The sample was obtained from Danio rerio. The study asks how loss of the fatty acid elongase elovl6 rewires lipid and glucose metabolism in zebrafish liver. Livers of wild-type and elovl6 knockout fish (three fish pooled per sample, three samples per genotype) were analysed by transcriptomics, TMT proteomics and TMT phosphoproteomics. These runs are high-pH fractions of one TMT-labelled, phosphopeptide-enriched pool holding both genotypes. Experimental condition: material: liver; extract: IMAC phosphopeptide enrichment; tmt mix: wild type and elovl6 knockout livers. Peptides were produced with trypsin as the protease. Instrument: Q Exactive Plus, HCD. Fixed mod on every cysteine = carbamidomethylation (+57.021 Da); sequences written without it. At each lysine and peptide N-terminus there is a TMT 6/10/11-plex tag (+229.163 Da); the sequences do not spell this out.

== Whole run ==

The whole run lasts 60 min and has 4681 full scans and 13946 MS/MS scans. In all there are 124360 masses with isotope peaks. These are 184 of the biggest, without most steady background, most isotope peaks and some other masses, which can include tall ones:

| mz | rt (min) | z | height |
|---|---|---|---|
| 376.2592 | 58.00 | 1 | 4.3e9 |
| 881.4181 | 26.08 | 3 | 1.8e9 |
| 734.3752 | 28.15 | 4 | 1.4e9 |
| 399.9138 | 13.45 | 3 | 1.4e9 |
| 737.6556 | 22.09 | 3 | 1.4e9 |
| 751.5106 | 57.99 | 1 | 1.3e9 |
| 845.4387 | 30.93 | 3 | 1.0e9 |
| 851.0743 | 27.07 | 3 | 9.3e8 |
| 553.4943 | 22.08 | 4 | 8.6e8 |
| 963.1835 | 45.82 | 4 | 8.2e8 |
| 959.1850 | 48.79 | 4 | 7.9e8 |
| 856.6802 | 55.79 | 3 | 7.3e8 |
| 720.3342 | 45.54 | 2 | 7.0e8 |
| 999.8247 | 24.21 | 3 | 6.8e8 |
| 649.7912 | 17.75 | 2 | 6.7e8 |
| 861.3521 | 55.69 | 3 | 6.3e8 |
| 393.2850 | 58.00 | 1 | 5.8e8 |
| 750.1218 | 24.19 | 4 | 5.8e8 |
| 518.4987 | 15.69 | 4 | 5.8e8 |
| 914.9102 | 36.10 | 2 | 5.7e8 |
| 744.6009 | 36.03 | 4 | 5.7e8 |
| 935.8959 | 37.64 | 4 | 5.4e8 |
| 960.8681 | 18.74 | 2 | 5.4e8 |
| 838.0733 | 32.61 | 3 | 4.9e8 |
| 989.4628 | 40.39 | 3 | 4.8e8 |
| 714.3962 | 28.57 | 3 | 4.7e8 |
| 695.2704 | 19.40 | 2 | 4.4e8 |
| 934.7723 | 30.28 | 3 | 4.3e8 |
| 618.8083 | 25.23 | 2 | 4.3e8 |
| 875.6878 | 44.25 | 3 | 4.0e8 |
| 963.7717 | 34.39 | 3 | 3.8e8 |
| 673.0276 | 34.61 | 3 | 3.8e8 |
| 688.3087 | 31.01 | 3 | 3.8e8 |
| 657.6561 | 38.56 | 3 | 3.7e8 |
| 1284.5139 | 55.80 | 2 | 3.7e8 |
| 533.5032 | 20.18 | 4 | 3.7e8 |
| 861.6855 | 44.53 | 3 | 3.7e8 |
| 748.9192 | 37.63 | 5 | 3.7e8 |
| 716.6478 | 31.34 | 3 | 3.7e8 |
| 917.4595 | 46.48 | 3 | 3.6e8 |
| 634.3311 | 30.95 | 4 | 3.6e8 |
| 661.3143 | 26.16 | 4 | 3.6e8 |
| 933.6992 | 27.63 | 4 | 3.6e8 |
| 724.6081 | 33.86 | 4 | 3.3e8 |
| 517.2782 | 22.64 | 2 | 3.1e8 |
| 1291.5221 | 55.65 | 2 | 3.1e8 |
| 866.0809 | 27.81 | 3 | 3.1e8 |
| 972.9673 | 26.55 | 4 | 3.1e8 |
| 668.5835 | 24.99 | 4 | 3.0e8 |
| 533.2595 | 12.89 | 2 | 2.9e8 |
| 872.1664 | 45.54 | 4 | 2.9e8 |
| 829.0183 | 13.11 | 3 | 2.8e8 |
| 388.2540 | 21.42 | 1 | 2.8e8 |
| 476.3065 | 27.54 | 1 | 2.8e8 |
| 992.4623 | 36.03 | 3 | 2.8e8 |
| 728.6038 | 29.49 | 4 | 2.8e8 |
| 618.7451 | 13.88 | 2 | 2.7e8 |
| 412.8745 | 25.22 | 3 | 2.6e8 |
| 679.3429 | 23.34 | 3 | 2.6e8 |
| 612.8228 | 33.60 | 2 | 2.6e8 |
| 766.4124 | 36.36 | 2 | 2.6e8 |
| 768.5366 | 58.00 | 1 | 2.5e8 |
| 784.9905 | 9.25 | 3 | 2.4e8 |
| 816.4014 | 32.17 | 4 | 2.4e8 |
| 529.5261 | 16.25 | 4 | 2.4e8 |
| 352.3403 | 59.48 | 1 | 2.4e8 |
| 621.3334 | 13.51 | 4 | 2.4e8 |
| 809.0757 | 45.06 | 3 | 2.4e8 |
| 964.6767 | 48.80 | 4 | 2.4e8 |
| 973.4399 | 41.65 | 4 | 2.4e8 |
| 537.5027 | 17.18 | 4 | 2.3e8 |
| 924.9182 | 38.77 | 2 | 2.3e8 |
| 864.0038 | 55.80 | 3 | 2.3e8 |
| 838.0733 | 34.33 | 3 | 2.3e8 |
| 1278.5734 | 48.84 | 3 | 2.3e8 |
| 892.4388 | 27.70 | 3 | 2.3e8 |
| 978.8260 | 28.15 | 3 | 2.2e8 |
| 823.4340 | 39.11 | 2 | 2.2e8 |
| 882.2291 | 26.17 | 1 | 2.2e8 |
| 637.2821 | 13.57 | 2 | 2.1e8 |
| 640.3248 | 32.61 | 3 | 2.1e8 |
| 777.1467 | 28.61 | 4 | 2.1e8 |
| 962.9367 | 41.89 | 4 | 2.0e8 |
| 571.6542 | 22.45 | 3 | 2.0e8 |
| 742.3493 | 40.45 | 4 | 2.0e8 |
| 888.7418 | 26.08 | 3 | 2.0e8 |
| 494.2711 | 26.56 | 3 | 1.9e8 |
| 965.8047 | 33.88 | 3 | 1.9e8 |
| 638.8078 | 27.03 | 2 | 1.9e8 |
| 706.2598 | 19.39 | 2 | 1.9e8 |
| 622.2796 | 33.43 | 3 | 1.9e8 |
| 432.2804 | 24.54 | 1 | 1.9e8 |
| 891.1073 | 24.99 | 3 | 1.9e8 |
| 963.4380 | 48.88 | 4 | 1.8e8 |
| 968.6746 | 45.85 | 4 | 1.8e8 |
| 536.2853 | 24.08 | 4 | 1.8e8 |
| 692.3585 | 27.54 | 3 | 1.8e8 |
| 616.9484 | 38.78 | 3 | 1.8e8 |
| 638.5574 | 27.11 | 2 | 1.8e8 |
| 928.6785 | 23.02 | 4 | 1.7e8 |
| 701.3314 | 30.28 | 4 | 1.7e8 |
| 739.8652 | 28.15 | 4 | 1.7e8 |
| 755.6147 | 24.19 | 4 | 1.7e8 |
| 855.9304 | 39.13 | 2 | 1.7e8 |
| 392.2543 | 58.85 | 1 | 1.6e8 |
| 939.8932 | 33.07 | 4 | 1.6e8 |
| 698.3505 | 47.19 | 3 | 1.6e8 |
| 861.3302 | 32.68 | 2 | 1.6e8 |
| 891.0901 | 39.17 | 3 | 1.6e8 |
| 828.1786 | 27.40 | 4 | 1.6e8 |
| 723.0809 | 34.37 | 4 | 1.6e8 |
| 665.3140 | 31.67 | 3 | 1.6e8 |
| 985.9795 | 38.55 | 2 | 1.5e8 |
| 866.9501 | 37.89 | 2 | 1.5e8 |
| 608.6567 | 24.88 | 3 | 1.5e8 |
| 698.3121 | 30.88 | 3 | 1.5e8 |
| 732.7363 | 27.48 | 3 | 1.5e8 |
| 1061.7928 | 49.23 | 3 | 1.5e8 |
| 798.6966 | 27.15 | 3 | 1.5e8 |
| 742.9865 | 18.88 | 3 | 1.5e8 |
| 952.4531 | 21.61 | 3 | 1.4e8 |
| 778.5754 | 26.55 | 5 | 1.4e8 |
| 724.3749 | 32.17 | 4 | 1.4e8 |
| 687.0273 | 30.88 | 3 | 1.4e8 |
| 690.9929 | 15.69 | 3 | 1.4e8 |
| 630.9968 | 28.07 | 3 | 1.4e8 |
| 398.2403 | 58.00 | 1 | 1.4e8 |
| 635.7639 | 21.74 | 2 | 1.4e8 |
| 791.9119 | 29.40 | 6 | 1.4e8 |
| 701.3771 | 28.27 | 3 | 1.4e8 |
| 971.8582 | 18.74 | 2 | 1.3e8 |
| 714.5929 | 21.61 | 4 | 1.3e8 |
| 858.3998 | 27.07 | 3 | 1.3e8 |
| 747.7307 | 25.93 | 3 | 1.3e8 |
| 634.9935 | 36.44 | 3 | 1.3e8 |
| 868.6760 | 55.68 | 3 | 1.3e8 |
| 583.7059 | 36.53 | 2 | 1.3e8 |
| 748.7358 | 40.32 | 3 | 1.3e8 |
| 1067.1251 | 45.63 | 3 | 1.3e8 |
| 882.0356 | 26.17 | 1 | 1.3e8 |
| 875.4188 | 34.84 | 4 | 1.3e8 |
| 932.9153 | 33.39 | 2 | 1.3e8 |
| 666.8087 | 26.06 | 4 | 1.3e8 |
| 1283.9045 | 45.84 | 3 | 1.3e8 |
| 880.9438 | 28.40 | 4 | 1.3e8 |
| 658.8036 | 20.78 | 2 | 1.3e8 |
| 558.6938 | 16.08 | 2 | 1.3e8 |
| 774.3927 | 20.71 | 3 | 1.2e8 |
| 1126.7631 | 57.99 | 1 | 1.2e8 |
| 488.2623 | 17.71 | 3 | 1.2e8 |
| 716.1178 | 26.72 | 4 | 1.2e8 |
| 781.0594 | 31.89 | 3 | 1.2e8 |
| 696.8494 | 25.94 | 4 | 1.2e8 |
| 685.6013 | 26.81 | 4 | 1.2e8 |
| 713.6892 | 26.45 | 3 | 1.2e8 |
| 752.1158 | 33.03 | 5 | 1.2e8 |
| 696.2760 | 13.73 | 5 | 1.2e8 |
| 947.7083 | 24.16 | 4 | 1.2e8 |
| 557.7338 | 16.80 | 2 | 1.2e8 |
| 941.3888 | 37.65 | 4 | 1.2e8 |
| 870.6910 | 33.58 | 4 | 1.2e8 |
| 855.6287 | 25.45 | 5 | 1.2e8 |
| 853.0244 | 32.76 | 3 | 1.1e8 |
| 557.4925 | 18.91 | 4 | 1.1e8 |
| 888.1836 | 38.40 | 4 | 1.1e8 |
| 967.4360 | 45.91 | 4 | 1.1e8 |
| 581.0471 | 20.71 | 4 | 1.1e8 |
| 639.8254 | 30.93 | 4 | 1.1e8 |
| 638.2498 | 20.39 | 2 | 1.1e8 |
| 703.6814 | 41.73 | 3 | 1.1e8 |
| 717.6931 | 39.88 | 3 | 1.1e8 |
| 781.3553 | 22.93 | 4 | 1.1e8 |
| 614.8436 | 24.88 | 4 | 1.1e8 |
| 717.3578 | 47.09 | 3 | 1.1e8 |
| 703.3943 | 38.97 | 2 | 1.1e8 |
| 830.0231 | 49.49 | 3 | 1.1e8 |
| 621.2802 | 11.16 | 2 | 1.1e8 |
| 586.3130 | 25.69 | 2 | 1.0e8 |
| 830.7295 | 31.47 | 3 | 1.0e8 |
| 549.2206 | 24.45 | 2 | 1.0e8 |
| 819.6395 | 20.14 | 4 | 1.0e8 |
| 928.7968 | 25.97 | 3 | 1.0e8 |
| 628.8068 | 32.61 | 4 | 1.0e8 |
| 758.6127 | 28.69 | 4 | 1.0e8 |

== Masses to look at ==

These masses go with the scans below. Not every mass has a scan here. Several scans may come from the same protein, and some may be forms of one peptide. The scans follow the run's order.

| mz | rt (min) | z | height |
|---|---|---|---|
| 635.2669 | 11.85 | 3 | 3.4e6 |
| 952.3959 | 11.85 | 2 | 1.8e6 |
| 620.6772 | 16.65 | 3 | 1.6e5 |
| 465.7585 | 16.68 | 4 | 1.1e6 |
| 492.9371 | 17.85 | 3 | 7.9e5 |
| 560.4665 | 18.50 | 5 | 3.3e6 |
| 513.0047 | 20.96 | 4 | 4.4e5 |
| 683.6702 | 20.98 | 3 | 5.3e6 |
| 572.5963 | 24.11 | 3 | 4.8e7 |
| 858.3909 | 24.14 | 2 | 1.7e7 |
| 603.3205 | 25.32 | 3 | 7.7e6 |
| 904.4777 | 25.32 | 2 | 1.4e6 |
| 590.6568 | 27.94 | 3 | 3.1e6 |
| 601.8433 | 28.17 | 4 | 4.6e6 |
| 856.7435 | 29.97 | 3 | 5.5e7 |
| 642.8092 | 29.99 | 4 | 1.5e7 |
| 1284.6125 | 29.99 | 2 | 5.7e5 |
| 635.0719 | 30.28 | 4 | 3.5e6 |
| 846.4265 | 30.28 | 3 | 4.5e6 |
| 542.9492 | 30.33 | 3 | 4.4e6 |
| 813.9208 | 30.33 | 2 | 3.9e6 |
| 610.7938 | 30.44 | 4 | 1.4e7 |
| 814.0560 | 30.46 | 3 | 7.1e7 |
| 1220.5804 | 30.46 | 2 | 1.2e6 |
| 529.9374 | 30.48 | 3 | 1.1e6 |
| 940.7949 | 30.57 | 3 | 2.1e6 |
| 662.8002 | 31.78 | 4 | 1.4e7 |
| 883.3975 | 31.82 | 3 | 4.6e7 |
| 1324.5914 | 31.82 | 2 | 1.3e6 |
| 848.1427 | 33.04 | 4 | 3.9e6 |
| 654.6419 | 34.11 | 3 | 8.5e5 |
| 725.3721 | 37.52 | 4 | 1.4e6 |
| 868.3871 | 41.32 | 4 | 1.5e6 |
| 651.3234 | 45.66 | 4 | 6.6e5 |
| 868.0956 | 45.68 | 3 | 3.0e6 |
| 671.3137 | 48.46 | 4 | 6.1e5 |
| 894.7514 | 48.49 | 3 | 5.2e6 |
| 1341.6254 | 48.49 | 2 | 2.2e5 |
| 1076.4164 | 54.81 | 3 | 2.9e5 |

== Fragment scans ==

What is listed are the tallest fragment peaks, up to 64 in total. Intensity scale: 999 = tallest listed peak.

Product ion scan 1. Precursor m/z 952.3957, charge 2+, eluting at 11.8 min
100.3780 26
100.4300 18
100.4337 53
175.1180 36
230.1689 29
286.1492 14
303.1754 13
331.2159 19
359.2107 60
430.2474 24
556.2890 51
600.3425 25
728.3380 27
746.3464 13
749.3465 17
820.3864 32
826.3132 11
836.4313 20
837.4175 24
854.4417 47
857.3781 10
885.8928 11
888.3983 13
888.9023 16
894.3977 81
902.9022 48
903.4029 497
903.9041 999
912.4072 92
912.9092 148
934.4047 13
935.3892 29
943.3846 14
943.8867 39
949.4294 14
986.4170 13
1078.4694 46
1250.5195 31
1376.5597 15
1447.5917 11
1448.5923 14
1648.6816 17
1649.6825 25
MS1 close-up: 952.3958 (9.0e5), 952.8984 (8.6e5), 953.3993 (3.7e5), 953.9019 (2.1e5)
Matched peaks:
175.1180: y1
230.1689: tag ion
286.1492: y2-NH3
303.1754: y2
331.2159: a1
359.2107: b1
430.2474: b2
556.2890: b4-H3PO4
728.3380: b6-H3PO4
749.3465: y7
820.3864: y8
826.3132: b6
857.3781: b7-H3PO4
903.4029: precursor-H3PO4^2
903.9041: precursor-H3PO4^2 M+1
943.3846: precursor-H2O^2
943.8867: precursor-NH3^2
949.4294: y9
986.4170: b8-H3PO4
1078.4694: y10
1250.5195: y12
1376.5597: y14-H3PO4
1447.5917: y15-H3PO4
1448.5923: y15-H3PO4 M+1
Peptide matches:
1. EAGS(+79.97)GDEEAGSSSQQR, high, 99%

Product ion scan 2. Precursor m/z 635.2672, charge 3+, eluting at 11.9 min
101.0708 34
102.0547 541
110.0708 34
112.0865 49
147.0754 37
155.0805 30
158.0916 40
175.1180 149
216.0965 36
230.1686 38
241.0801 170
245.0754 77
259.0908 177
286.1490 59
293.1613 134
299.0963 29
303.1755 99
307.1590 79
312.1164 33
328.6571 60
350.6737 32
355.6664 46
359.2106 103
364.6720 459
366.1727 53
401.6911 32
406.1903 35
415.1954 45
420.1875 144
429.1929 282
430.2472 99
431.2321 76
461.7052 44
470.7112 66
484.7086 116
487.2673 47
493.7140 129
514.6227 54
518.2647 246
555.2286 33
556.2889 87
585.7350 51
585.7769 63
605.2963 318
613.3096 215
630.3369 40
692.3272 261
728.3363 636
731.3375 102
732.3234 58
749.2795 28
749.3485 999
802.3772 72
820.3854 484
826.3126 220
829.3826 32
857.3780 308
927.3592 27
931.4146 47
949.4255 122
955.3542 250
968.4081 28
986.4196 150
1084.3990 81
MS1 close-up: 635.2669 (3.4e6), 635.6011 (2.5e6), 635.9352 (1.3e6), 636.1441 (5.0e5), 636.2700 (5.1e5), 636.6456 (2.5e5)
Same neutral mass as scan 1, at another charge and at about the same time. The peaks in common include scan 1's b1, b2, b6, y1, y2, y7, y8 and y9.
Matched peaks:
101.0708: Q immonium
102.0547: E immonium
112.0865: R-NH3 immonium
158.0916: y1-NH3
175.1180: y1
216.0965: internal SQ
230.1686: tag ion
241.0801: internal EE-H2O
245.0754: internal DE
259.0908: internal EE
286.1490: y2-NH3
303.1755: y2
359.2106: b1
366.1727: y7-H2O^2
401.6911: y8-H2O^2
430.2472: b2
431.2321: y3
487.2673: b3
518.2647: y4
556.2889: b4-H3PO4
605.2963: y5
613.3096: b5-H3PO4
692.3272: y6
728.3363: b6-H3PO4
731.3375: y7-H2O
732.3234: y7-NH3
749.3485: y7
802.3772: y8-H2O
820.3854: y8
826.3126: b6
857.3780: b7-H3PO4
927.3592: a7
931.4146: y9-H2O
949.4255: y9
955.3542: b7
986.4196: b8-H3PO4
1084.3990: b8
Peptide matches:
1. EAGS(+79.97)GDEEAGSSSQQR, high, 99%

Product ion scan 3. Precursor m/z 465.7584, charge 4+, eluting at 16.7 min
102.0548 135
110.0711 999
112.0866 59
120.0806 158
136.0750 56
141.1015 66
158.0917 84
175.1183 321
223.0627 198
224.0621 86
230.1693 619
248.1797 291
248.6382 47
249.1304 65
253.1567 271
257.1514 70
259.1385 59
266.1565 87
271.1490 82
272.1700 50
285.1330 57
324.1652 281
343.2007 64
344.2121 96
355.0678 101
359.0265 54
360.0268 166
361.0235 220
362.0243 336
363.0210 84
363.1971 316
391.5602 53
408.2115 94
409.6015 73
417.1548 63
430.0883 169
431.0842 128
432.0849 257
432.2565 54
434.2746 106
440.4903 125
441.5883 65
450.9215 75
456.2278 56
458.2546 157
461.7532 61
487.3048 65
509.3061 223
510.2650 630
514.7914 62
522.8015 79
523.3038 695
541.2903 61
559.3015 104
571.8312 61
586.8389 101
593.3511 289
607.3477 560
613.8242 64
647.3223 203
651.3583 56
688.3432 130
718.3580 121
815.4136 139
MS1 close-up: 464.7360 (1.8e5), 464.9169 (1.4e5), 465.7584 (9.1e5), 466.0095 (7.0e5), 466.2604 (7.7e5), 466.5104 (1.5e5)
Matched peaks:
102.0548: E immonium
110.0711: H immonium
112.0866: R-NH3 immonium
120.0806: F immonium
158.0917: y1-NH3
175.1183: y1
230.1693: tag ion
259.1385: y2-NH3
285.1330: internal HF
324.1652: y5^2
344.2121: b1
363.1971: y3
391.5602: y8^3
408.2115: y7^2
450.9215: b8^3
458.2546: b2
487.3048: internal EK
510.2650: y4
514.7914: b5-NH3^2
523.3038: b5^2
541.2903: b3-H2O
559.3015: b3
571.8312: b6^2
586.8389: y8^2
607.3477: b7^2
647.3223: y5
651.3583: y9^2
688.3432: b4
718.3580: y6
815.4136: y7
Peptide matches:
1. NNTEKPAHFSTR, high, 99%

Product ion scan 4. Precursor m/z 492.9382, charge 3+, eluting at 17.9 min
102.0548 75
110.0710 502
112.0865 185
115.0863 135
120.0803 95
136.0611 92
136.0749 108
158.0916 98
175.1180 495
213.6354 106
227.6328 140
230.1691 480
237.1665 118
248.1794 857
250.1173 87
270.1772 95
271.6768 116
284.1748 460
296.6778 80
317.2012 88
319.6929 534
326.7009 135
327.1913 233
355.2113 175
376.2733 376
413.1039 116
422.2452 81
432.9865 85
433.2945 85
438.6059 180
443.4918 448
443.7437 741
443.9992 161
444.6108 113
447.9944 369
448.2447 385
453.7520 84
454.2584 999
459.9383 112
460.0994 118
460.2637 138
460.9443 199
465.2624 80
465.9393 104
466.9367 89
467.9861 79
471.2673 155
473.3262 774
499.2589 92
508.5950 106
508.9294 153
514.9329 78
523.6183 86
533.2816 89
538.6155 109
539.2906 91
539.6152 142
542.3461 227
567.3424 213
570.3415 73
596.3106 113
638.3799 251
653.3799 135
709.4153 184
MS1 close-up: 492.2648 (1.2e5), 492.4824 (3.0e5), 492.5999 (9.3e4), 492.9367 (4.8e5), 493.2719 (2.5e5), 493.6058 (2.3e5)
Matched peaks:
110.0710: H immonium
227.6328: b2^2
230.1691: tag ion
237.1665: y2^2
271.6768: y3-H3PO4^2
284.1748: b3^2
317.2012: b1
319.6929: b4^2
355.2113: b5^2
376.2733: y1
453.7520: b7-H3PO4^2
454.2584: b2
473.3262: y2
542.3461: y3-H3PO4
567.3424: b3
638.3799: b4
709.4153: b5
Peptide matches:
1. SHLAAQS(+79.97)PK, high, 99%

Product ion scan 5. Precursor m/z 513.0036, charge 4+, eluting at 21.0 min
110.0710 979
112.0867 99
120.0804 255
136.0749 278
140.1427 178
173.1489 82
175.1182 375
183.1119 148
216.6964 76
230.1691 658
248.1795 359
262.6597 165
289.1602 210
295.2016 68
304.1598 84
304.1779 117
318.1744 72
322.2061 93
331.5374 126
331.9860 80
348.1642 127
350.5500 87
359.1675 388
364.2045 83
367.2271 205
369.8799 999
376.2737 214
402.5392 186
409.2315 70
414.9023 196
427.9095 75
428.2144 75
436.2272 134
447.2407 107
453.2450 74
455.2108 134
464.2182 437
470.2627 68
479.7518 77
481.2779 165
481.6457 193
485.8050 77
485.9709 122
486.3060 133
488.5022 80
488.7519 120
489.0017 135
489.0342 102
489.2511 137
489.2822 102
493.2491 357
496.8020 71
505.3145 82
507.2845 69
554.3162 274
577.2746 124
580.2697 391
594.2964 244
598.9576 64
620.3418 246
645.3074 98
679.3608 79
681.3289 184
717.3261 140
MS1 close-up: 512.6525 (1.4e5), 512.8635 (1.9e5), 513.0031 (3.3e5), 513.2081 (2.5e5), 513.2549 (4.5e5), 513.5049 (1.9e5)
Matched peaks:
110.0710: H immonium
112.0867: R-NH3 immonium
120.0804: F immonium
136.0749: Y immonium
175.1182: y1
230.1691: tag ion
289.1602: y3
318.1744: b4-H3PO4^2
367.2271: b1
402.5392: b6^3
436.2272: y4
488.5022: precursor-H3PO4^4
488.7519: precursor-H3PO4^4 M+1
489.0017: precursor-H3PO4^4 M+2
489.2511: precursor-H3PO4^4 M+3
493.2491: y5
496.8020: b5-H3PO4^2
507.2845: b3-H3PO4
554.3162: b6-H3PO4^2
594.2964: y6
679.3608: b8-H3PO4^2
681.3289: y7
Peptide matches:
1. HAS(+79.97)QKDYSTGFGGR, high, 99%

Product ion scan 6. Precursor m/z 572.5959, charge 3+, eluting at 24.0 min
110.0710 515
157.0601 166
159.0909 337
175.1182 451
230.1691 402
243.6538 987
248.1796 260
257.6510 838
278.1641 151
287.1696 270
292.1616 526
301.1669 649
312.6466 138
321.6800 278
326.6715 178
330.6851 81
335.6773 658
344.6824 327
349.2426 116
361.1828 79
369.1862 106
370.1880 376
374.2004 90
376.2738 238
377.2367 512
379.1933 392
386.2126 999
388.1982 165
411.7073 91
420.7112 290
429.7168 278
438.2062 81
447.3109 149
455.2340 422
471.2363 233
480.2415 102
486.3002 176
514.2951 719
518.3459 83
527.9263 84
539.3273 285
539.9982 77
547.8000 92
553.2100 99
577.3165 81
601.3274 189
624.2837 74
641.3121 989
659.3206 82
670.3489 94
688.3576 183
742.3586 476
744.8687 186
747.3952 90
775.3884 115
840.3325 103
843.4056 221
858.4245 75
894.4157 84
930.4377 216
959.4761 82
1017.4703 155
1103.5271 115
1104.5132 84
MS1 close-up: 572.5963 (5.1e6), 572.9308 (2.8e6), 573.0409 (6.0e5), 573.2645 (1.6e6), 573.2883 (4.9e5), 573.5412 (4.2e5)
Matched peaks:
110.0710: H immonium
159.0909: W immonium
175.1182: y1
230.1691: tag ion
257.6510: b2^2
292.1616: b3-H2O^2
301.1669: b3^2
335.6773: b4-H2O^2
344.6824: b4^2
349.2426: a1
369.1862: y3-NH3
377.2367: b1
379.1933: b5-H2O^2
386.2126: y3
388.1982: b5^2
429.7168: b6-H2O^2
455.2340: y4-H3PO4
480.2415: b7-H2O^2
486.3002: a2
514.2951: b2
553.2100: y4
601.3274: b3
641.3121: y5-H3PO4
670.3489: b4-H2O
688.3576: b4
742.3586: y6-H3PO4
747.3952: a5
775.3884: b5
840.3325: y6
843.4056: y7-H3PO4
858.4245: b6-H2O
930.4377: y8-H3PO4
959.4761: b7-H2O
1017.4703: y9-H3PO4
Peptide matches:
1. FHSSSTTWS(+79.97)PNR, high, 99%

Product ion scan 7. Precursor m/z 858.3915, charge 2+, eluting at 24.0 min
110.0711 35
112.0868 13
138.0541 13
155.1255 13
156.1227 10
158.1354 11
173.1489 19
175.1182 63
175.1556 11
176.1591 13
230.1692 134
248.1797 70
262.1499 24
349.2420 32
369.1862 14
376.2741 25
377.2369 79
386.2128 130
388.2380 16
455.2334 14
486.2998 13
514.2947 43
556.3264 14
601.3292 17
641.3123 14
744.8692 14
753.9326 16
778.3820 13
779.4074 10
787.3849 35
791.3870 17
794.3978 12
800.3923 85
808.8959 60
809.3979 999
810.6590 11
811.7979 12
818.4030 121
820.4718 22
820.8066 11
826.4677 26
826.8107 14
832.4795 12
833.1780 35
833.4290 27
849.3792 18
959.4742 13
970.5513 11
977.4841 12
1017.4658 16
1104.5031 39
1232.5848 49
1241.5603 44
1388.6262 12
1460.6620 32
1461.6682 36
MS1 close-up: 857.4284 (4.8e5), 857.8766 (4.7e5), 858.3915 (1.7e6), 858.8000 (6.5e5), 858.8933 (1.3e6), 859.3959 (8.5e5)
Same neutral mass as scan 6, at another charge and at about the same time. Shared peaks include that scan's b1, b2, b3, y1 and y3.
Matched peaks:
110.0711: H immonium
112.0868: R-NH3 immonium
175.1182: y1
230.1692: tag ion
349.2420: a1
369.1862: y3-NH3
377.2369: b1
386.2128: y3
455.2334: y4-H3PO4
486.2998: a2
514.2947: b2
601.3292: b3
641.3123: y5-H3PO4
809.3979: precursor-H3PO4^2
849.3792: precursor-H2O^2
959.4742: b7-H2O
977.4841: b7
1017.4658: y9-H3PO4
1104.5031: y10-H3PO4
1232.5848: b9-H3PO4
1241.5603: y11-H3PO4
Peptide matches:
1. FHSSSTTWS(+79.97)PNR, high, 99%

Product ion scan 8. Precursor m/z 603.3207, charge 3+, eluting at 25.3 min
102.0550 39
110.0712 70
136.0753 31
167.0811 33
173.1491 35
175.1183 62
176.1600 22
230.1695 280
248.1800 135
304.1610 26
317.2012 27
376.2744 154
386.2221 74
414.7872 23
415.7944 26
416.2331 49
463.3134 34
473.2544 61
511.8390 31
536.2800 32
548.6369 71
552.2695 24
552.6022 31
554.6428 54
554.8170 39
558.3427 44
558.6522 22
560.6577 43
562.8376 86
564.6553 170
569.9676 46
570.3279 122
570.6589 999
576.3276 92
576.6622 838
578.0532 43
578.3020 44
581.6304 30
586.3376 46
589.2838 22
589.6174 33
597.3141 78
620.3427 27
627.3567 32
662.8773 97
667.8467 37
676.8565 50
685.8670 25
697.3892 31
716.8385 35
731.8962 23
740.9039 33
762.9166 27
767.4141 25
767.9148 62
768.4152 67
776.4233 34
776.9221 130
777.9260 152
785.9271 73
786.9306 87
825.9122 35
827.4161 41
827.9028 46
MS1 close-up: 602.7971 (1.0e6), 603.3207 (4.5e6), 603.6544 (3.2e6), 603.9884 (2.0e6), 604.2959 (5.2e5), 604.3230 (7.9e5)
Matched peaks:
102.0550: E immonium
230.1695: tag ion
317.2012: b1
376.2744: y1
386.2221: b2-H3PO4
562.8376: y5^2
570.6589: precursor-H3PO4^3
597.3141: precursor-H2O^3
620.3427: y3
627.3567: y6^2
662.8773: y7^2
667.8467: b8-H3PO4^2
697.3892: y8-H3PO4^2
716.8385: b8^2
Peptide matches:
1. SS(+79.97)AEFKEDK, high, 98%

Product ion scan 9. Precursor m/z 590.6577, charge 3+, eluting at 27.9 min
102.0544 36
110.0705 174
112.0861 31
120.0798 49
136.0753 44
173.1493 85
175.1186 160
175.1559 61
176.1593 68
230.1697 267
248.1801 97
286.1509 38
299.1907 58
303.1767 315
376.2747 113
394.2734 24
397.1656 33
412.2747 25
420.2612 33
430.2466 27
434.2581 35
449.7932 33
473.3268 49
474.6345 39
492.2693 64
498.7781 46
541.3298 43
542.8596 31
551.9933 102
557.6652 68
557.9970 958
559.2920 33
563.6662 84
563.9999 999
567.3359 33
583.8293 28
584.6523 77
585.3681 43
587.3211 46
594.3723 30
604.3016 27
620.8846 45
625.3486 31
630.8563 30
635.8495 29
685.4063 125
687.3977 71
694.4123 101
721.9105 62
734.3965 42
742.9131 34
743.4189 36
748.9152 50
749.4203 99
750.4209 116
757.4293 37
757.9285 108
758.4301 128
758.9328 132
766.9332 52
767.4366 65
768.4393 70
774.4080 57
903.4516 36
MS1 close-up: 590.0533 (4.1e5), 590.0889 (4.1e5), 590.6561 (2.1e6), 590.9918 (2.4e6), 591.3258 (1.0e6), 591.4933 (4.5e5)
Matched peaks:
102.0544: E immonium
112.0861: R-NH3 immonium
175.1186: y1
230.1697: tag ion
286.1509: y2-NH3
303.1767: y2
397.1656: b1
412.2747: b2-H3PO4
434.2581: b3^2
449.7932: b4-H3PO4^2
498.7781: b4^2
557.9970: precursor-H3PO4^3
583.8293: b6^2
584.6523: precursor-H2O^3
585.3681: b7-H3PO4^2
604.3016: y5
620.8846: b8-H3PO4^2
625.3486: b7-H2O^2
630.8563: y9^2
685.4063: b9-H3PO4^2
687.3977: y10^2
734.3965: b9^2
774.4080: y7
903.4516: y8
Peptide matches:
1. S(+79.97)LKEGLTAEQR, high, 99%

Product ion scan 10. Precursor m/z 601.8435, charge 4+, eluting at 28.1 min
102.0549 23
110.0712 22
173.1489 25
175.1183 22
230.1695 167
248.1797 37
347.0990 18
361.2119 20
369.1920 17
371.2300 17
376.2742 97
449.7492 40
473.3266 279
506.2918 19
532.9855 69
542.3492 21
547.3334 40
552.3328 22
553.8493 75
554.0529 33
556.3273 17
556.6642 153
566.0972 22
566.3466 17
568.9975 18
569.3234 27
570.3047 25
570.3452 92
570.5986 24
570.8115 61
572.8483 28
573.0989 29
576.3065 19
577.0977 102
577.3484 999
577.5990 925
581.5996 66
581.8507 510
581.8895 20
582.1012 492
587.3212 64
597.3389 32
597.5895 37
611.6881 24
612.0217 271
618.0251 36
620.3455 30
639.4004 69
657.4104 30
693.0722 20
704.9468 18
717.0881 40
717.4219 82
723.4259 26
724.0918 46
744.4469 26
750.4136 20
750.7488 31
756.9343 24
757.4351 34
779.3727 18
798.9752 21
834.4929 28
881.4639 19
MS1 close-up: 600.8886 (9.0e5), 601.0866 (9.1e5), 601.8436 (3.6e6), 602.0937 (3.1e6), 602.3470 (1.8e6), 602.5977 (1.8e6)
Matched peaks:
102.0549: E immonium
230.1695: tag ion
369.1920: y4^2
376.2742: y1
449.7492: b6^2
473.3266: y2
506.2918: b7^2
532.9855: b10^3
542.3492: y3-H3PO4
556.6642: b11^3
570.8115: b8^2
577.3484: precursor-H3PO4^4
577.5990: precursor-H3PO4^4 M+1
597.3389: precursor-H2O^4
597.5895: precursor-NH3^4
620.3455: b9^2
639.4004: y4-H3PO4
657.4104: internal EVKA
704.9468: y9-H3PO4^2
798.9752: b10^2
834.4929: b11^2
881.4639: b6-NH3
Peptide matches:
1. TRPNAELEVKAPS(+79.97)PK, high, 99%

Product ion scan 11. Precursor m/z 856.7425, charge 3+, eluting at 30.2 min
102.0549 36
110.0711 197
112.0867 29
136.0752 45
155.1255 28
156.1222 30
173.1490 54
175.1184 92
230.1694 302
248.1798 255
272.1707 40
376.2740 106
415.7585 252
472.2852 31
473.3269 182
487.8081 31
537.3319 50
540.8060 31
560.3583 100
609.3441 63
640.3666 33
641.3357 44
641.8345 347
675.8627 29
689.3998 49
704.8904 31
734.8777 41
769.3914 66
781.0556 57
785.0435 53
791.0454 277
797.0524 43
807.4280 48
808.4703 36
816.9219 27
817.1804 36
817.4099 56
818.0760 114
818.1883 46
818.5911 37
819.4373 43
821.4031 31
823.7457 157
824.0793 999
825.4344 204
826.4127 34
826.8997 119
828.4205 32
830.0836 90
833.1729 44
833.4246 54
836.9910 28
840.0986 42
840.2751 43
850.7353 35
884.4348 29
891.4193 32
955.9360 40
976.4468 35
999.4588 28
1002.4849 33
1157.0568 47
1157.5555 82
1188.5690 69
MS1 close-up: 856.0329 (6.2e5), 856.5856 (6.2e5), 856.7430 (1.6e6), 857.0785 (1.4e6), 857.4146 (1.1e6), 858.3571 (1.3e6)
Matched peaks:
102.0549: E immonium
136.0752: Y immonium
230.1694: tag ion
272.1707: y3-NH3^2
376.2740: y1
415.7585: b4^2
473.3269: y2
540.8060: b6^2
560.3583: y3
641.8345: b8^2
689.3998: y4
734.8777: b9^2
769.3914: b10-H3PO4^2
824.0793: precursor-H3PO4^3
826.8997: b11-H3PO4^2
850.7353: precursor-H2O^3
891.4193: b12-H3PO4^2
955.9360: b13-H3PO4^2
999.4588: b14-H3PO4^2
1002.4849: y7-H3PO4
1188.5690: y8-H3PO4
Peptide matches:
1. AGKDYSSDWS(+79.97)DEESPK, high, 99%

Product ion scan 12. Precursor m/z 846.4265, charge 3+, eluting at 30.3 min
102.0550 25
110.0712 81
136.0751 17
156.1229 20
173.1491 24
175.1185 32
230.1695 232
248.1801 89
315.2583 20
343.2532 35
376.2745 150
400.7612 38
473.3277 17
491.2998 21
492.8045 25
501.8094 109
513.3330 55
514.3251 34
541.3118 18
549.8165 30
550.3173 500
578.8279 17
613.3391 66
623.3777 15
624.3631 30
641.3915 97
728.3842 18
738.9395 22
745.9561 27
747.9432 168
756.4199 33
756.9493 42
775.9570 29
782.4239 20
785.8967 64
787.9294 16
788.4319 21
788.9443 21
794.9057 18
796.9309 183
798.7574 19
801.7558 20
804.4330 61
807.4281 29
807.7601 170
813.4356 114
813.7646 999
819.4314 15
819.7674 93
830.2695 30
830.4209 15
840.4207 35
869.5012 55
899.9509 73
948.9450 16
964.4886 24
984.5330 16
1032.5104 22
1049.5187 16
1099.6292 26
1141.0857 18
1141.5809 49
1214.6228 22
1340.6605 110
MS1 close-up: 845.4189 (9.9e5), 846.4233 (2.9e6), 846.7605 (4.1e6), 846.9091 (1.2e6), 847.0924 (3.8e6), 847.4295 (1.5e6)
Matched peaks:
102.0550: E immonium
110.0712: H immonium
230.1695: tag ion
315.2583: a1
343.2532: b1
376.2745: y1
400.7612: b5^2
492.8045: b7^2
513.3330: y2
541.3118: b8-H2O^2
550.3173: b8^2
578.8279: b9^2
613.3391: b10-H3PO4^2
623.3777: y3-H2O
624.3631: y3-NH3
641.3915: y3
728.3842: b12-H3PO4^2
756.4199: y4
785.8967: b13-H3PO4^2
813.7646: precursor-H3PO4^3
840.4207: precursor-H2O^3
869.5012: y5
899.9509: b15-H3PO4^2
948.9450: b15^2
984.5330: y6
1032.5104: b17-H3PO4^2
1099.6292: b8
1214.6228: y8
1340.6605: y10-H3PO4
Peptide matches:
1. LSLTRPSN(+0.98)GS(+79.97)TEDIDQHK, fairly high, 90%

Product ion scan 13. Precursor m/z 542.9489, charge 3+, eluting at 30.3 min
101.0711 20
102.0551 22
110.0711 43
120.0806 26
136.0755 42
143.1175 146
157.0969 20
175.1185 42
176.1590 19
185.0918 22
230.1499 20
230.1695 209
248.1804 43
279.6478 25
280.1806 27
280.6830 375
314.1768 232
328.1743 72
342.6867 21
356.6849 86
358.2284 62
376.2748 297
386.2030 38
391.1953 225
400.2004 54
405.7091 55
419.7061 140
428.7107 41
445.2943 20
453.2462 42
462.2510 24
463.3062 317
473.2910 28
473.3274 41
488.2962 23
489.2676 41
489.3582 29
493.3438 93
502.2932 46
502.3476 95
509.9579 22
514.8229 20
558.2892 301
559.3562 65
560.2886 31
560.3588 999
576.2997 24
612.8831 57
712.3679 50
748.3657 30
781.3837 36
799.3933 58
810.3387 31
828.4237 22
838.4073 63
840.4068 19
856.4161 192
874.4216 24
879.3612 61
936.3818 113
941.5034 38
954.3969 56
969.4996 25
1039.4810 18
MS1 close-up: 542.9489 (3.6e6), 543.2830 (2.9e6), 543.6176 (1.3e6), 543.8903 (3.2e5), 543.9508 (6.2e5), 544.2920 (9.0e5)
Matched peaks:
101.0711: Q immonium
157.0969: internal PS-CO
185.0918: internal PS
230.1695: tag ion
280.6830: y3^2
358.2284: b1
376.2748: y1
445.2943: y2-H2O
463.3062: y2
489.2676: b2
558.2892: b3-H3PO4
560.3588: y3
712.3679: b5-H3PO4
799.3933: b6-H3PO4
810.3387: b5
856.4161: b7-H3PO4
879.3612: b6-H2O
936.3818: b7-H2O
954.3969: b7
969.4996: b8-H3PO4
Peptide matches:
1. QMS(+79.97)PGSGIPSK, high, 99%

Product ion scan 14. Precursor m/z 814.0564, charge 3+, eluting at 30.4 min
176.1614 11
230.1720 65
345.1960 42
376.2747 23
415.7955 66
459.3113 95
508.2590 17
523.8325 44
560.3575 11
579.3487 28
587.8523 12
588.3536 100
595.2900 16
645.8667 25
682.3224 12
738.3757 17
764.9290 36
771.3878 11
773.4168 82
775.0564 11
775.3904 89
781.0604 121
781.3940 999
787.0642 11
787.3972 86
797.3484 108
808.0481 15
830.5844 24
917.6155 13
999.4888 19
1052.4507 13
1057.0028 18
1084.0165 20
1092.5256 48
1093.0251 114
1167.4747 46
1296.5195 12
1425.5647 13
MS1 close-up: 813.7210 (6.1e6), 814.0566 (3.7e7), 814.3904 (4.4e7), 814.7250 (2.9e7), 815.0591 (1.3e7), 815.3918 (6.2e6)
Matched peaks:
345.1960: b1
376.2747: y1
415.7955: y3^2
459.3113: y4^2
508.2590: b2
523.8325: y5^2
579.3487: y6-H2O^2
588.3536: y6^2
595.2900: b3
645.8667: y7^2
682.3224: b4
773.4168: y9-H3PO4^2
781.3940: precursor-H3PO4^3
797.3484: b5
808.0481: precursor-H2O^3
830.5844: y3
917.6155: y4
999.4888: y13-H3PO4^2
1052.4507: b7-H3PO4
1167.4747: b8-H3PO4
1296.5195: b9-H3PO4
1425.5647: b10-H3PO4
Peptide matches:
1. DYSSDWS(+79.97)DEESPKK, high, 99%

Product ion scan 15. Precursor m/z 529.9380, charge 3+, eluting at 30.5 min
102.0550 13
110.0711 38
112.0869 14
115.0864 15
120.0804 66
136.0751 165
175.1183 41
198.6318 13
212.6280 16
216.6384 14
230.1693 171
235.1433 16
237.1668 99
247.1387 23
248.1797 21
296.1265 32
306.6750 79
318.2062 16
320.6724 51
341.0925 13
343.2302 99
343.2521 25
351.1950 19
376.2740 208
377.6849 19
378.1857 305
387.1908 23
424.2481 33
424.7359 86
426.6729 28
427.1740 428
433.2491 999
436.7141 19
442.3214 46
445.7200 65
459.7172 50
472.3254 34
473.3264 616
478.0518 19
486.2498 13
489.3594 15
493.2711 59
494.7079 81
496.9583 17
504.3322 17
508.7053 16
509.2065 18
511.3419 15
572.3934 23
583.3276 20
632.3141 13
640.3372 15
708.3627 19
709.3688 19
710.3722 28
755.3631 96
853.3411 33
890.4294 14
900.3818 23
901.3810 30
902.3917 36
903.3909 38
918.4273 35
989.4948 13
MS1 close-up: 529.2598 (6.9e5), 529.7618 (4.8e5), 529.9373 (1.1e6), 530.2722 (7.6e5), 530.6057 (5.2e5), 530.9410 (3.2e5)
Matched peaks:
110.0711: H immonium
120.0804: F immonium
136.0751: Y immonium
212.6280: b2^2
230.1693: tag ion
237.1668: y2^2
247.1387: b3-H3PO4^2
296.1265: b3^2
320.6724: b4-H3PO4^2
376.2740: y1
378.1857: b5-H3PO4^2
424.2481: b2
427.1740: b5^2
459.7172: b6-H3PO4^2
473.3264: y2
493.2711: b3-H3PO4
508.7053: b6^2
509.2065: b6^2 M+1
572.3934: y3
640.3372: b4-H3PO4
755.3631: b5-H3PO4
853.3411: b5
918.4273: b6-H3PO4
Peptide matches:
1. GHS(+79.97)FDYVPK, high, 99%

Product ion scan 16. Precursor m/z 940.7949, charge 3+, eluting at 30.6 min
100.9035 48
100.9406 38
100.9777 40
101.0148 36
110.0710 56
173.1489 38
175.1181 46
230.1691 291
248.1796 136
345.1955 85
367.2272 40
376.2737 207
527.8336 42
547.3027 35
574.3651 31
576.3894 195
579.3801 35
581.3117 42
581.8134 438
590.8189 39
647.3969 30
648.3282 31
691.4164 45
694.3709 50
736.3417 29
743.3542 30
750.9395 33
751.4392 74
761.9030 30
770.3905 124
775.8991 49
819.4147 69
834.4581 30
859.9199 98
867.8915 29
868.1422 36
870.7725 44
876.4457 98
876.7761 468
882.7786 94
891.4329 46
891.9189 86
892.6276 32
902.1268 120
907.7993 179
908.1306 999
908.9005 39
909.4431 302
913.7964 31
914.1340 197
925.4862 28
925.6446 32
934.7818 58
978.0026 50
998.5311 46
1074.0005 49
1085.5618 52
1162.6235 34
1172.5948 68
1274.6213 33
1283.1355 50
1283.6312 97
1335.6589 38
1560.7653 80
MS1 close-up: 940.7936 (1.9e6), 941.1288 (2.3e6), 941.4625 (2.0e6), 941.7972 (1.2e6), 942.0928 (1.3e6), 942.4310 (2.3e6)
Matched peaks:
230.1691: tag ion
345.1955: b1
376.2737: y1
547.3027: b5^2
576.3894: y3
581.8134: b6-H3PO4^2
691.4164: y4
694.3709: b8-H3PO4^2
736.3417: b4
743.3542: b8^2
775.8991: b9-H3PO4^2
819.4147: b10-H3PO4^2
908.1306: precursor-H3PO4^3
934.7818: precursor-H2O^3
998.5311: y7
1074.0005: b15-H3PO4^2
1085.5618: y8
1162.6235: b6-H3PO4
1172.5948: y9
1335.6589: y10
1560.7653: y12
Peptide matches:
1. DYNNKS(+79.97)PQYSSGSYDSIK, high, 99%

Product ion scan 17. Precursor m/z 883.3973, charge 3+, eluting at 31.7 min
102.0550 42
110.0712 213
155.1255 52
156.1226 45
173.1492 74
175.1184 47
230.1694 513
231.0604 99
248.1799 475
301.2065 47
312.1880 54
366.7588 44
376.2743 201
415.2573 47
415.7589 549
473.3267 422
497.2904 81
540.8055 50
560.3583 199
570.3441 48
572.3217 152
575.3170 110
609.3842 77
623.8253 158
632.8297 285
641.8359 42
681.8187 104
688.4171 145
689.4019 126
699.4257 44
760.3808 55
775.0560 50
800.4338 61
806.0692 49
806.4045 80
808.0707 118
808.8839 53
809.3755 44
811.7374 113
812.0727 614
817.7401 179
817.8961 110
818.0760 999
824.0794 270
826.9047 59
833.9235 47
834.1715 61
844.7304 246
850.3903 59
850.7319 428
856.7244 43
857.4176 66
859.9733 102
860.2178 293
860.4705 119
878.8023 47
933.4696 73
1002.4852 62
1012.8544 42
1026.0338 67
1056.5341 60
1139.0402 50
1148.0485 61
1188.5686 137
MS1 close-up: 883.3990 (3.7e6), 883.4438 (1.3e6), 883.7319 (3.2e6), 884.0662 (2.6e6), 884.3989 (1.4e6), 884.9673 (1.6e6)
Against scan 11, this peptide measures about 79.96 Da heavier. Recurring here: scan 11's b4^2, b6^2, y1, y2, y3 and y4. Moved by the same mass, divided by the ion's charge: that scan's b8^2 to 681.8187.
Matched peaks:
102.0550: E immonium
230.1694: tag ion
301.2065: b1
376.2743: y1
415.7589: b4^2
473.3267: y2
497.2904: b5^2
540.8055: b6^2
560.3583: y3
575.3170: b7-H3PO4^2
632.8297: b8-H3PO4^2
681.8187: b8^2
689.4019: y4
800.4338: y5-H2O
809.3755: b10-H3PO4^2
850.7319: precursor-H3PO4^3
933.4696: y6
1002.4852: y7-H3PO4
1188.5686: y8-H3PO4
Peptide matches:
1. AGKDYSS(+79.97)DWS(+79.97)DEESPK, fairly high, 85%
2. AGKDYS(+79.97)SDWS(+79.97)DEESPK, very low, 10%

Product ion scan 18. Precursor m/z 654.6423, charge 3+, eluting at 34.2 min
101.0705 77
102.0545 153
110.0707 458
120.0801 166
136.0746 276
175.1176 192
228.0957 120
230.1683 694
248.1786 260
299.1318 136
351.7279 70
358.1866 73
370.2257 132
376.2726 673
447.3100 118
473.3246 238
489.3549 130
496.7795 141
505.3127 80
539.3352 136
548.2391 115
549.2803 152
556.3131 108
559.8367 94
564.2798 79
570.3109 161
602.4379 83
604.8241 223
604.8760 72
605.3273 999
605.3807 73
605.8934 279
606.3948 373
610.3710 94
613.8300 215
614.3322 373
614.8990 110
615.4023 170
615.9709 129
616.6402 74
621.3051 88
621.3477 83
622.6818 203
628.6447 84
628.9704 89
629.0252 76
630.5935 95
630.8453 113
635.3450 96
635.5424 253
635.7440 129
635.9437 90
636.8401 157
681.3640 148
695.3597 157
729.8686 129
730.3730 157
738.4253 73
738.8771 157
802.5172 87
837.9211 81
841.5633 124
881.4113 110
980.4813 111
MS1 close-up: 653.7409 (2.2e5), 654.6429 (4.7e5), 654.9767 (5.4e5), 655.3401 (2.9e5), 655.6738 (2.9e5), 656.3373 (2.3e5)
Matched peaks:
101.0705: Q immonium
110.0707: H immonium
120.0801: F immonium
136.0746: Y immonium
230.1683: tag ion
496.7795: b6^2
570.3109: b7^2
604.8241: b8-H2O^2
613.8300: b8^2
695.3597: b9^2
729.8686: b10-H2O^2
730.3730: b10-H2O^2 M+1
738.8771: b10^2
Peptide matches:
1. RPHFPQFSYSAS(+79.97)GTA, low, 50%
2. RPHFPQFSYSASGT(+79.97)A, very low, 20%
3. RPHFPQFSYS(+79.97)ASGTA, very low, 15%

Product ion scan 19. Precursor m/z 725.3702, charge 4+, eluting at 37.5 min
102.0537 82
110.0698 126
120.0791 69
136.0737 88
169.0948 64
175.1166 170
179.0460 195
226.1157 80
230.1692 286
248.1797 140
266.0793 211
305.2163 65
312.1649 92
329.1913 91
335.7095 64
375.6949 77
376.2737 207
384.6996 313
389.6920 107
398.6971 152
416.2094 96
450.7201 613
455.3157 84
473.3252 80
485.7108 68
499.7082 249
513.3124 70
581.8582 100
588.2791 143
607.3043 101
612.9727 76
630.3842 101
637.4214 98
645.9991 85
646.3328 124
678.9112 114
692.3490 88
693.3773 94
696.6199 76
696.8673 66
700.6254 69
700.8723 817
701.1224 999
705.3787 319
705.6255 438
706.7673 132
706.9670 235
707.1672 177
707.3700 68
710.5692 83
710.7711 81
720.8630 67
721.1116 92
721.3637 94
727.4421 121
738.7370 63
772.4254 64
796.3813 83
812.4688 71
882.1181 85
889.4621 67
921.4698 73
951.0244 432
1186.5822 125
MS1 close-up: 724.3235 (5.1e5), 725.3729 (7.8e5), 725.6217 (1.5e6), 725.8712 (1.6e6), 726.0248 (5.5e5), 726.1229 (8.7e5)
Matched peaks:
102.0537: E immonium
120.0791: F immonium
175.1166: y1
230.1692: tag ion
312.1649: y3-NH3
329.1913: y3
416.2094: b5^2
450.7201: b6-H3PO4^2
499.7082: b6^2
513.3124: y5
588.2791: b3
700.8723: precursor-H3PO4^4
701.1224: precursor-H3PO4^4 M+1
720.8630: precursor-H2O^4
721.1116: precursor-NH3^4
721.3637: precursor-NH3^4 M+1
727.4421: y7
772.4254: y12^2
951.0244: y15^2
1186.5822: y11
Peptide matches:
1. DNESRS(+79.97)PFLKPCSDTLALPGR, fairly high, 90%

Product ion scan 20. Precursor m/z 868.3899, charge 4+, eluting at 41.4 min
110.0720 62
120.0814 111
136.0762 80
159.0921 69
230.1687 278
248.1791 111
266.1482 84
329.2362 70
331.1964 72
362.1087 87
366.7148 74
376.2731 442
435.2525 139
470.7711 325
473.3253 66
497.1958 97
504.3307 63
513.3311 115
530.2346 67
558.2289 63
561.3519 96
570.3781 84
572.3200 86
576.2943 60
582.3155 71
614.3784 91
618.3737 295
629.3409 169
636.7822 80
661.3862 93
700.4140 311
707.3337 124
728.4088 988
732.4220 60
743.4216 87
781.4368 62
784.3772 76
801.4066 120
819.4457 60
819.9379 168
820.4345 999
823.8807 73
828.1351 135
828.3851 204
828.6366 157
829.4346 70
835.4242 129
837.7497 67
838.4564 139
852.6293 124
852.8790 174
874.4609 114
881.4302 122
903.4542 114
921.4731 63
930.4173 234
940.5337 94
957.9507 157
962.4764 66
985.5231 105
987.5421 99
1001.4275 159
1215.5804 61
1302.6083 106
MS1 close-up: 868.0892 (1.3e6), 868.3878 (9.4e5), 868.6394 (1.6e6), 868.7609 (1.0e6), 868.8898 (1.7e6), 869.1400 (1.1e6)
Matched peaks:
110.0720: H immonium
120.0814: F immonium
230.1687: tag ion
376.2731: y1
Peptide matches:
1. ESCFMCRQCGMS(+79.97)FPDGSQLRDHVK, very low, 20%
2. NTHGPGM(+15.99)SMNWPQFEEWS(+79.97)PEANRSISR, very low, 10%
3. NTHGPGMSM(+15.99)NWPQFEEWS(+79.97)PEANRSISR, very low, 10%

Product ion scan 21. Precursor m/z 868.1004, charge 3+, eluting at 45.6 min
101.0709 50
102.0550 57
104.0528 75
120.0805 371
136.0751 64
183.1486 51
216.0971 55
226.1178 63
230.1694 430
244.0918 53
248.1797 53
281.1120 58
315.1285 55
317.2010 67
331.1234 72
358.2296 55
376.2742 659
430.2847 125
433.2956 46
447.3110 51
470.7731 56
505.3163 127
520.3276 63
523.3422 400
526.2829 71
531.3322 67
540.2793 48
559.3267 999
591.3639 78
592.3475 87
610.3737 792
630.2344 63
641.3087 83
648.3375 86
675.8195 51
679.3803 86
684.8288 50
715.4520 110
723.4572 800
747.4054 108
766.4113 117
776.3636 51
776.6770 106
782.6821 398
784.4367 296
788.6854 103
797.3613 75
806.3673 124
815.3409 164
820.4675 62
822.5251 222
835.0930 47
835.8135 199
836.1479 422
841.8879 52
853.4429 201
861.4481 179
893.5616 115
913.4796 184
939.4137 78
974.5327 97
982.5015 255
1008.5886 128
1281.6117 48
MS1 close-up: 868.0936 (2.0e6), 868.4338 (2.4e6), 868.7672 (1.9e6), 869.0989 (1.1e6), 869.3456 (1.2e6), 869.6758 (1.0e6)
Matched peaks:
101.0709: Q immonium
102.0550: E immonium
120.0805: F immonium
216.0971: internal SQ
226.1178: internal PQ
230.1694: tag ion
244.0918: internal QD
315.1285: internal QDA
317.2010: b1
331.1234: internal DSQ
376.2742: y1
430.2847: b2
523.3422: y2
531.3322: a3
559.3267: b3
610.3737: y3
630.2344: internal PSDSQD
723.4572: y4
784.4367: b5
822.5251: y5
893.5616: y6
913.4796: b6
982.5015: b7-H3PO4
1008.5886: y7
1281.6117: b10-H3PO4
Peptide matches:
1. SLEPQES(+79.97)PSDSQDAVLSFK, fairly high, 90%

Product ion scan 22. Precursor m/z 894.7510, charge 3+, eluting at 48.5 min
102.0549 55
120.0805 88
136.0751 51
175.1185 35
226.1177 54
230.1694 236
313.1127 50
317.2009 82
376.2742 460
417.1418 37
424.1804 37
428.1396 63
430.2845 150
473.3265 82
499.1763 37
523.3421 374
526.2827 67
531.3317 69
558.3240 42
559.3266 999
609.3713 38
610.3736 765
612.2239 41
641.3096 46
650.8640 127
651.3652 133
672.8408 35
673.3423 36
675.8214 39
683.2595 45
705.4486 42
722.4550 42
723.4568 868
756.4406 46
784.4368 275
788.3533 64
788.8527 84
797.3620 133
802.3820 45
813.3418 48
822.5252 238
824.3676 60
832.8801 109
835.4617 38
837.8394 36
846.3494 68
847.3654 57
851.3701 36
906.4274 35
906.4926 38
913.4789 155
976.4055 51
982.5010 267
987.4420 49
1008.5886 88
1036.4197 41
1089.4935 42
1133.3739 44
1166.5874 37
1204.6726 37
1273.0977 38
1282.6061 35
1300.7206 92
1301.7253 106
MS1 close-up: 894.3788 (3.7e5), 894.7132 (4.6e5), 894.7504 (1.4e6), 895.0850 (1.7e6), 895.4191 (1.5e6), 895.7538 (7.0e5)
Against scan 21, this peptide measures about 79.95 Da heavier. Recurring here: that scan's b5, b6, y1, y2, y3, y4, y5 and y7.
Matched peaks:
102.0549: E immonium
120.0805: F immonium
226.1177: internal PQ
230.1694: tag ion
317.2009: b1
376.2742: y1
430.2845: b2
523.3421: y2
531.3317: a3
559.3266: b3
610.3736: y3
705.4486: y4-H2O
723.4568: y4
756.4406: a5
784.4368: b5
822.5252: y5
913.4789: b6
982.5010: b7-H3PO4
1008.5886: y7
1166.5874: b9-H3PO4
Peptide matches:
1. SLEPQES(+79.97)PSDS(+79.97)QDAVLSFK, fairly high, 90%

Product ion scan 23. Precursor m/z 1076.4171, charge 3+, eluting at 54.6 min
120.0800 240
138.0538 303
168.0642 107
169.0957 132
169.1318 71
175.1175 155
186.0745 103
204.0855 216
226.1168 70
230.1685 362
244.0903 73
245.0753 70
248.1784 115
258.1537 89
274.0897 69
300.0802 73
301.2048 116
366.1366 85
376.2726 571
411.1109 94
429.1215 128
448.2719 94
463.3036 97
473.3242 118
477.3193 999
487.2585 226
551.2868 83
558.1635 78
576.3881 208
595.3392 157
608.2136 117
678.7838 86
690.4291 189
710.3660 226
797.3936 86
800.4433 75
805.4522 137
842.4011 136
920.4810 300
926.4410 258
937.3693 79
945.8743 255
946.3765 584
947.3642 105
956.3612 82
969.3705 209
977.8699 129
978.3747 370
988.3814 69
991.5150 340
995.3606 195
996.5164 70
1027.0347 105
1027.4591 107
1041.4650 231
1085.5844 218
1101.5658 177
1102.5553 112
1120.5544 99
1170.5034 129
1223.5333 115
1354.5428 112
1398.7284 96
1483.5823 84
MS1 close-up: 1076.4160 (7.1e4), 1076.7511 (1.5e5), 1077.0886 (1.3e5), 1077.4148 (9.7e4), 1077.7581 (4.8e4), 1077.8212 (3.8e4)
Matched peaks:
120.0800: F immonium
230.1685: tag ion
245.0753: internal ED
301.2048: b1
376.2726: y1
448.2719: b2
477.3193: y2
487.2585: y7-H2O^2
576.3881: y3
595.3392: b3
690.4291: y4
710.3660: b4
797.3936: b5
805.4522: y5
920.4810: y6
926.4410: b6
991.5150: y7
1041.4650: b7
1102.5553: y8-H2O
1120.5544: y8
1170.5034: b8
1354.5428: b10-H3PO4
1483.5823: b11-H3PO4
Peptide matches:
1. AFFDSEDES(+79.97)DEDS(+79.97)DEEADDNVTK, high, 99%

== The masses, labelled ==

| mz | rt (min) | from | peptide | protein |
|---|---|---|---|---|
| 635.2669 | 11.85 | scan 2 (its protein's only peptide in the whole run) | EAGS(+79.97)GDEEAGSSSQQR | cactin (rests on one peptide) |
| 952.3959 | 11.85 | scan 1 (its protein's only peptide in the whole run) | EAGS(+79.97)GDEEAGSSSQQR | cactin (rests on one peptide) |
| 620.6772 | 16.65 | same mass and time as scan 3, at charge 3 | NNTEKPAHFSTR | scaf11 |
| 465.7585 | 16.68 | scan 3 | NNTEKPAHFSTR | scaf11 |
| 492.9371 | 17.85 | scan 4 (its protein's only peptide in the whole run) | SHLAAQS(+79.97)PK | zbtb39 (rests on one peptide) |
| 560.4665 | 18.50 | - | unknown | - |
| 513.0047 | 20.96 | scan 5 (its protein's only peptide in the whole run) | HAS(+79.97)QKDYSTGFGGR | cttn (rests on one peptide) |
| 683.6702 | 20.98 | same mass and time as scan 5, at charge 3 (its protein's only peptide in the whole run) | HAS(+79.97)QKDYSTGFGGR | cttn (rests on one peptide) |
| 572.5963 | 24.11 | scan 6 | FHSSSTTWS(+79.97)PNR | scaf11 |
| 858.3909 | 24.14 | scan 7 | FHSSSTTWS(+79.97)PNR | scaf11 |
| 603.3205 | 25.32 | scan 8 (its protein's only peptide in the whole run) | SS(+79.97)AEFKEDK | lcn15 (rests on one peptide) |
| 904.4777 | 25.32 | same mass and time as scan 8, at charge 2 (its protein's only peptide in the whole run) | SS(+79.97)AEFKEDK | lcn15 (rests on one peptide) |
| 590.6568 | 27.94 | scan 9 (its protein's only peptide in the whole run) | S(+79.97)LKEGLTAEQR | mprip (rests on one peptide) |
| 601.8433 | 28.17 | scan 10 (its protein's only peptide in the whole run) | TRPNAELEVKAPS(+79.97)PK | larp4ab (rests on one peptide) |
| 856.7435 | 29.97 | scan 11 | AGKDYSSDWS(+79.97)DEESPK | pacsin3 |
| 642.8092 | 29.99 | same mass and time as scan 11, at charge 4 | AGKDYSSDWS(+79.97)DEESPK | pacsin3 |
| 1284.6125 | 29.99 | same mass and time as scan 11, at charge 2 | AGKDYSSDWS(+79.97)DEESPK | pacsin3 |
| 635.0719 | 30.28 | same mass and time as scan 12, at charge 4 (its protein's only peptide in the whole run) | LSLTRPSN(+0.98)GS(+79.97)TEDIDQHK | lrch1 (rests on one peptide) |
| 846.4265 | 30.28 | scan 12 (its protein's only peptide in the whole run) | LSLTRPSN(+0.98)GS(+79.97)TEDIDQHK | lrch1 (rests on one peptide) |
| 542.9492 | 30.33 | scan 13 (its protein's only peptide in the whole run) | QMS(+79.97)PGSGIPSK | igf2bp1 (rests on one peptide) |
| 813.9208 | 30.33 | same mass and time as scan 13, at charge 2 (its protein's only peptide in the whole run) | QMS(+79.97)PGSGIPSK | igf2bp1 (rests on one peptide) |
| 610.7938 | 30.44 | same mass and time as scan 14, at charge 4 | DYSSDWS(+79.97)DEESPKK | pacsin3 |
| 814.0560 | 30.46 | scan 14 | DYSSDWS(+79.97)DEESPKK | pacsin3 |
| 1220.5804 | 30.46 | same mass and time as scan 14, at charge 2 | DYSSDWS(+79.97)DEESPKK | pacsin3 |
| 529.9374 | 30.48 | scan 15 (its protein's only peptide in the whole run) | GHS(+79.97)FDYVPK | stoml1 (rests on one peptide) |
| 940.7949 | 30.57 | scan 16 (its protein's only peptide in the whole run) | DYNNKS(+79.97)PQYSSGSYDSIK | nol4lb (rests on one peptide) |
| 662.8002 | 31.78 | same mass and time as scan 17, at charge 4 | AGKDYSS(+79.97)DWS(+79.97)DEESPK (site uncertain) | pacsin3 |
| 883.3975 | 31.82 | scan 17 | AGKDYSS(+79.97)DWS(+79.97)DEESPK (site uncertain) | pacsin3 |
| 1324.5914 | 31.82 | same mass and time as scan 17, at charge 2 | AGKDYSS(+79.97)DWS(+79.97)DEESPK (site uncertain) | pacsin3 |
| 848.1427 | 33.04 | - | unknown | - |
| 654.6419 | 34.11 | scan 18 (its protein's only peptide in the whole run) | RPHFPQFSYSAS(+79.97)GTA (site uncertain) | akt1 (rests on one peptide) |
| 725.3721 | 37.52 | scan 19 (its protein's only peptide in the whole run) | DNESRS(+79.97)PFLKPCSDTLALPGR | a variant or close relative of scaf1 (rests on one peptide) |
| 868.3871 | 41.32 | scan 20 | ESCFMCRQCGMS(+79.97)FPDGSQLRDHVK (only a guess) | - |
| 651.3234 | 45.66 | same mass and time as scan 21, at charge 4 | SLEPQES(+79.97)PSDSQDAVLSFK | scaf11 |
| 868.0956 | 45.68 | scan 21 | SLEPQES(+79.97)PSDSQDAVLSFK | scaf11 |
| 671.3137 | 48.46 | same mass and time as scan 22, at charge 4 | SLEPQES(+79.97)PSDS(+79.97)QDAVLSFK | scaf11 |
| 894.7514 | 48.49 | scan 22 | SLEPQES(+79.97)PSDS(+79.97)QDAVLSFK | scaf11 |
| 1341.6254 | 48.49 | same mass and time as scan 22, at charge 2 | SLEPQES(+79.97)PSDS(+79.97)QDAVLSFK | scaf11 |
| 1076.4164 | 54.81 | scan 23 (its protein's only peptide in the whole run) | AFFDSEDES(+79.97)DEDS(+79.97)DEEADDNVTK | heatr1 (rests on one peptide) |

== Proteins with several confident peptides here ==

- Scans 3, 6, 7, 21 and 22: 3 peptides of Protein SCAF11 isoform X1 (scaf11, A0AC58J8U3). These scans cover residues 454-472, 760-771 and 880-891 of its 1321 residues.
- Scans 11, 14 and 17: 2 peptides of Protein kinase C and casein kinase substrate in neurons protein 3 isoform X1 (pacsin3, A0AC58FY42). These scans cover residues 345-361 of its 435 residues.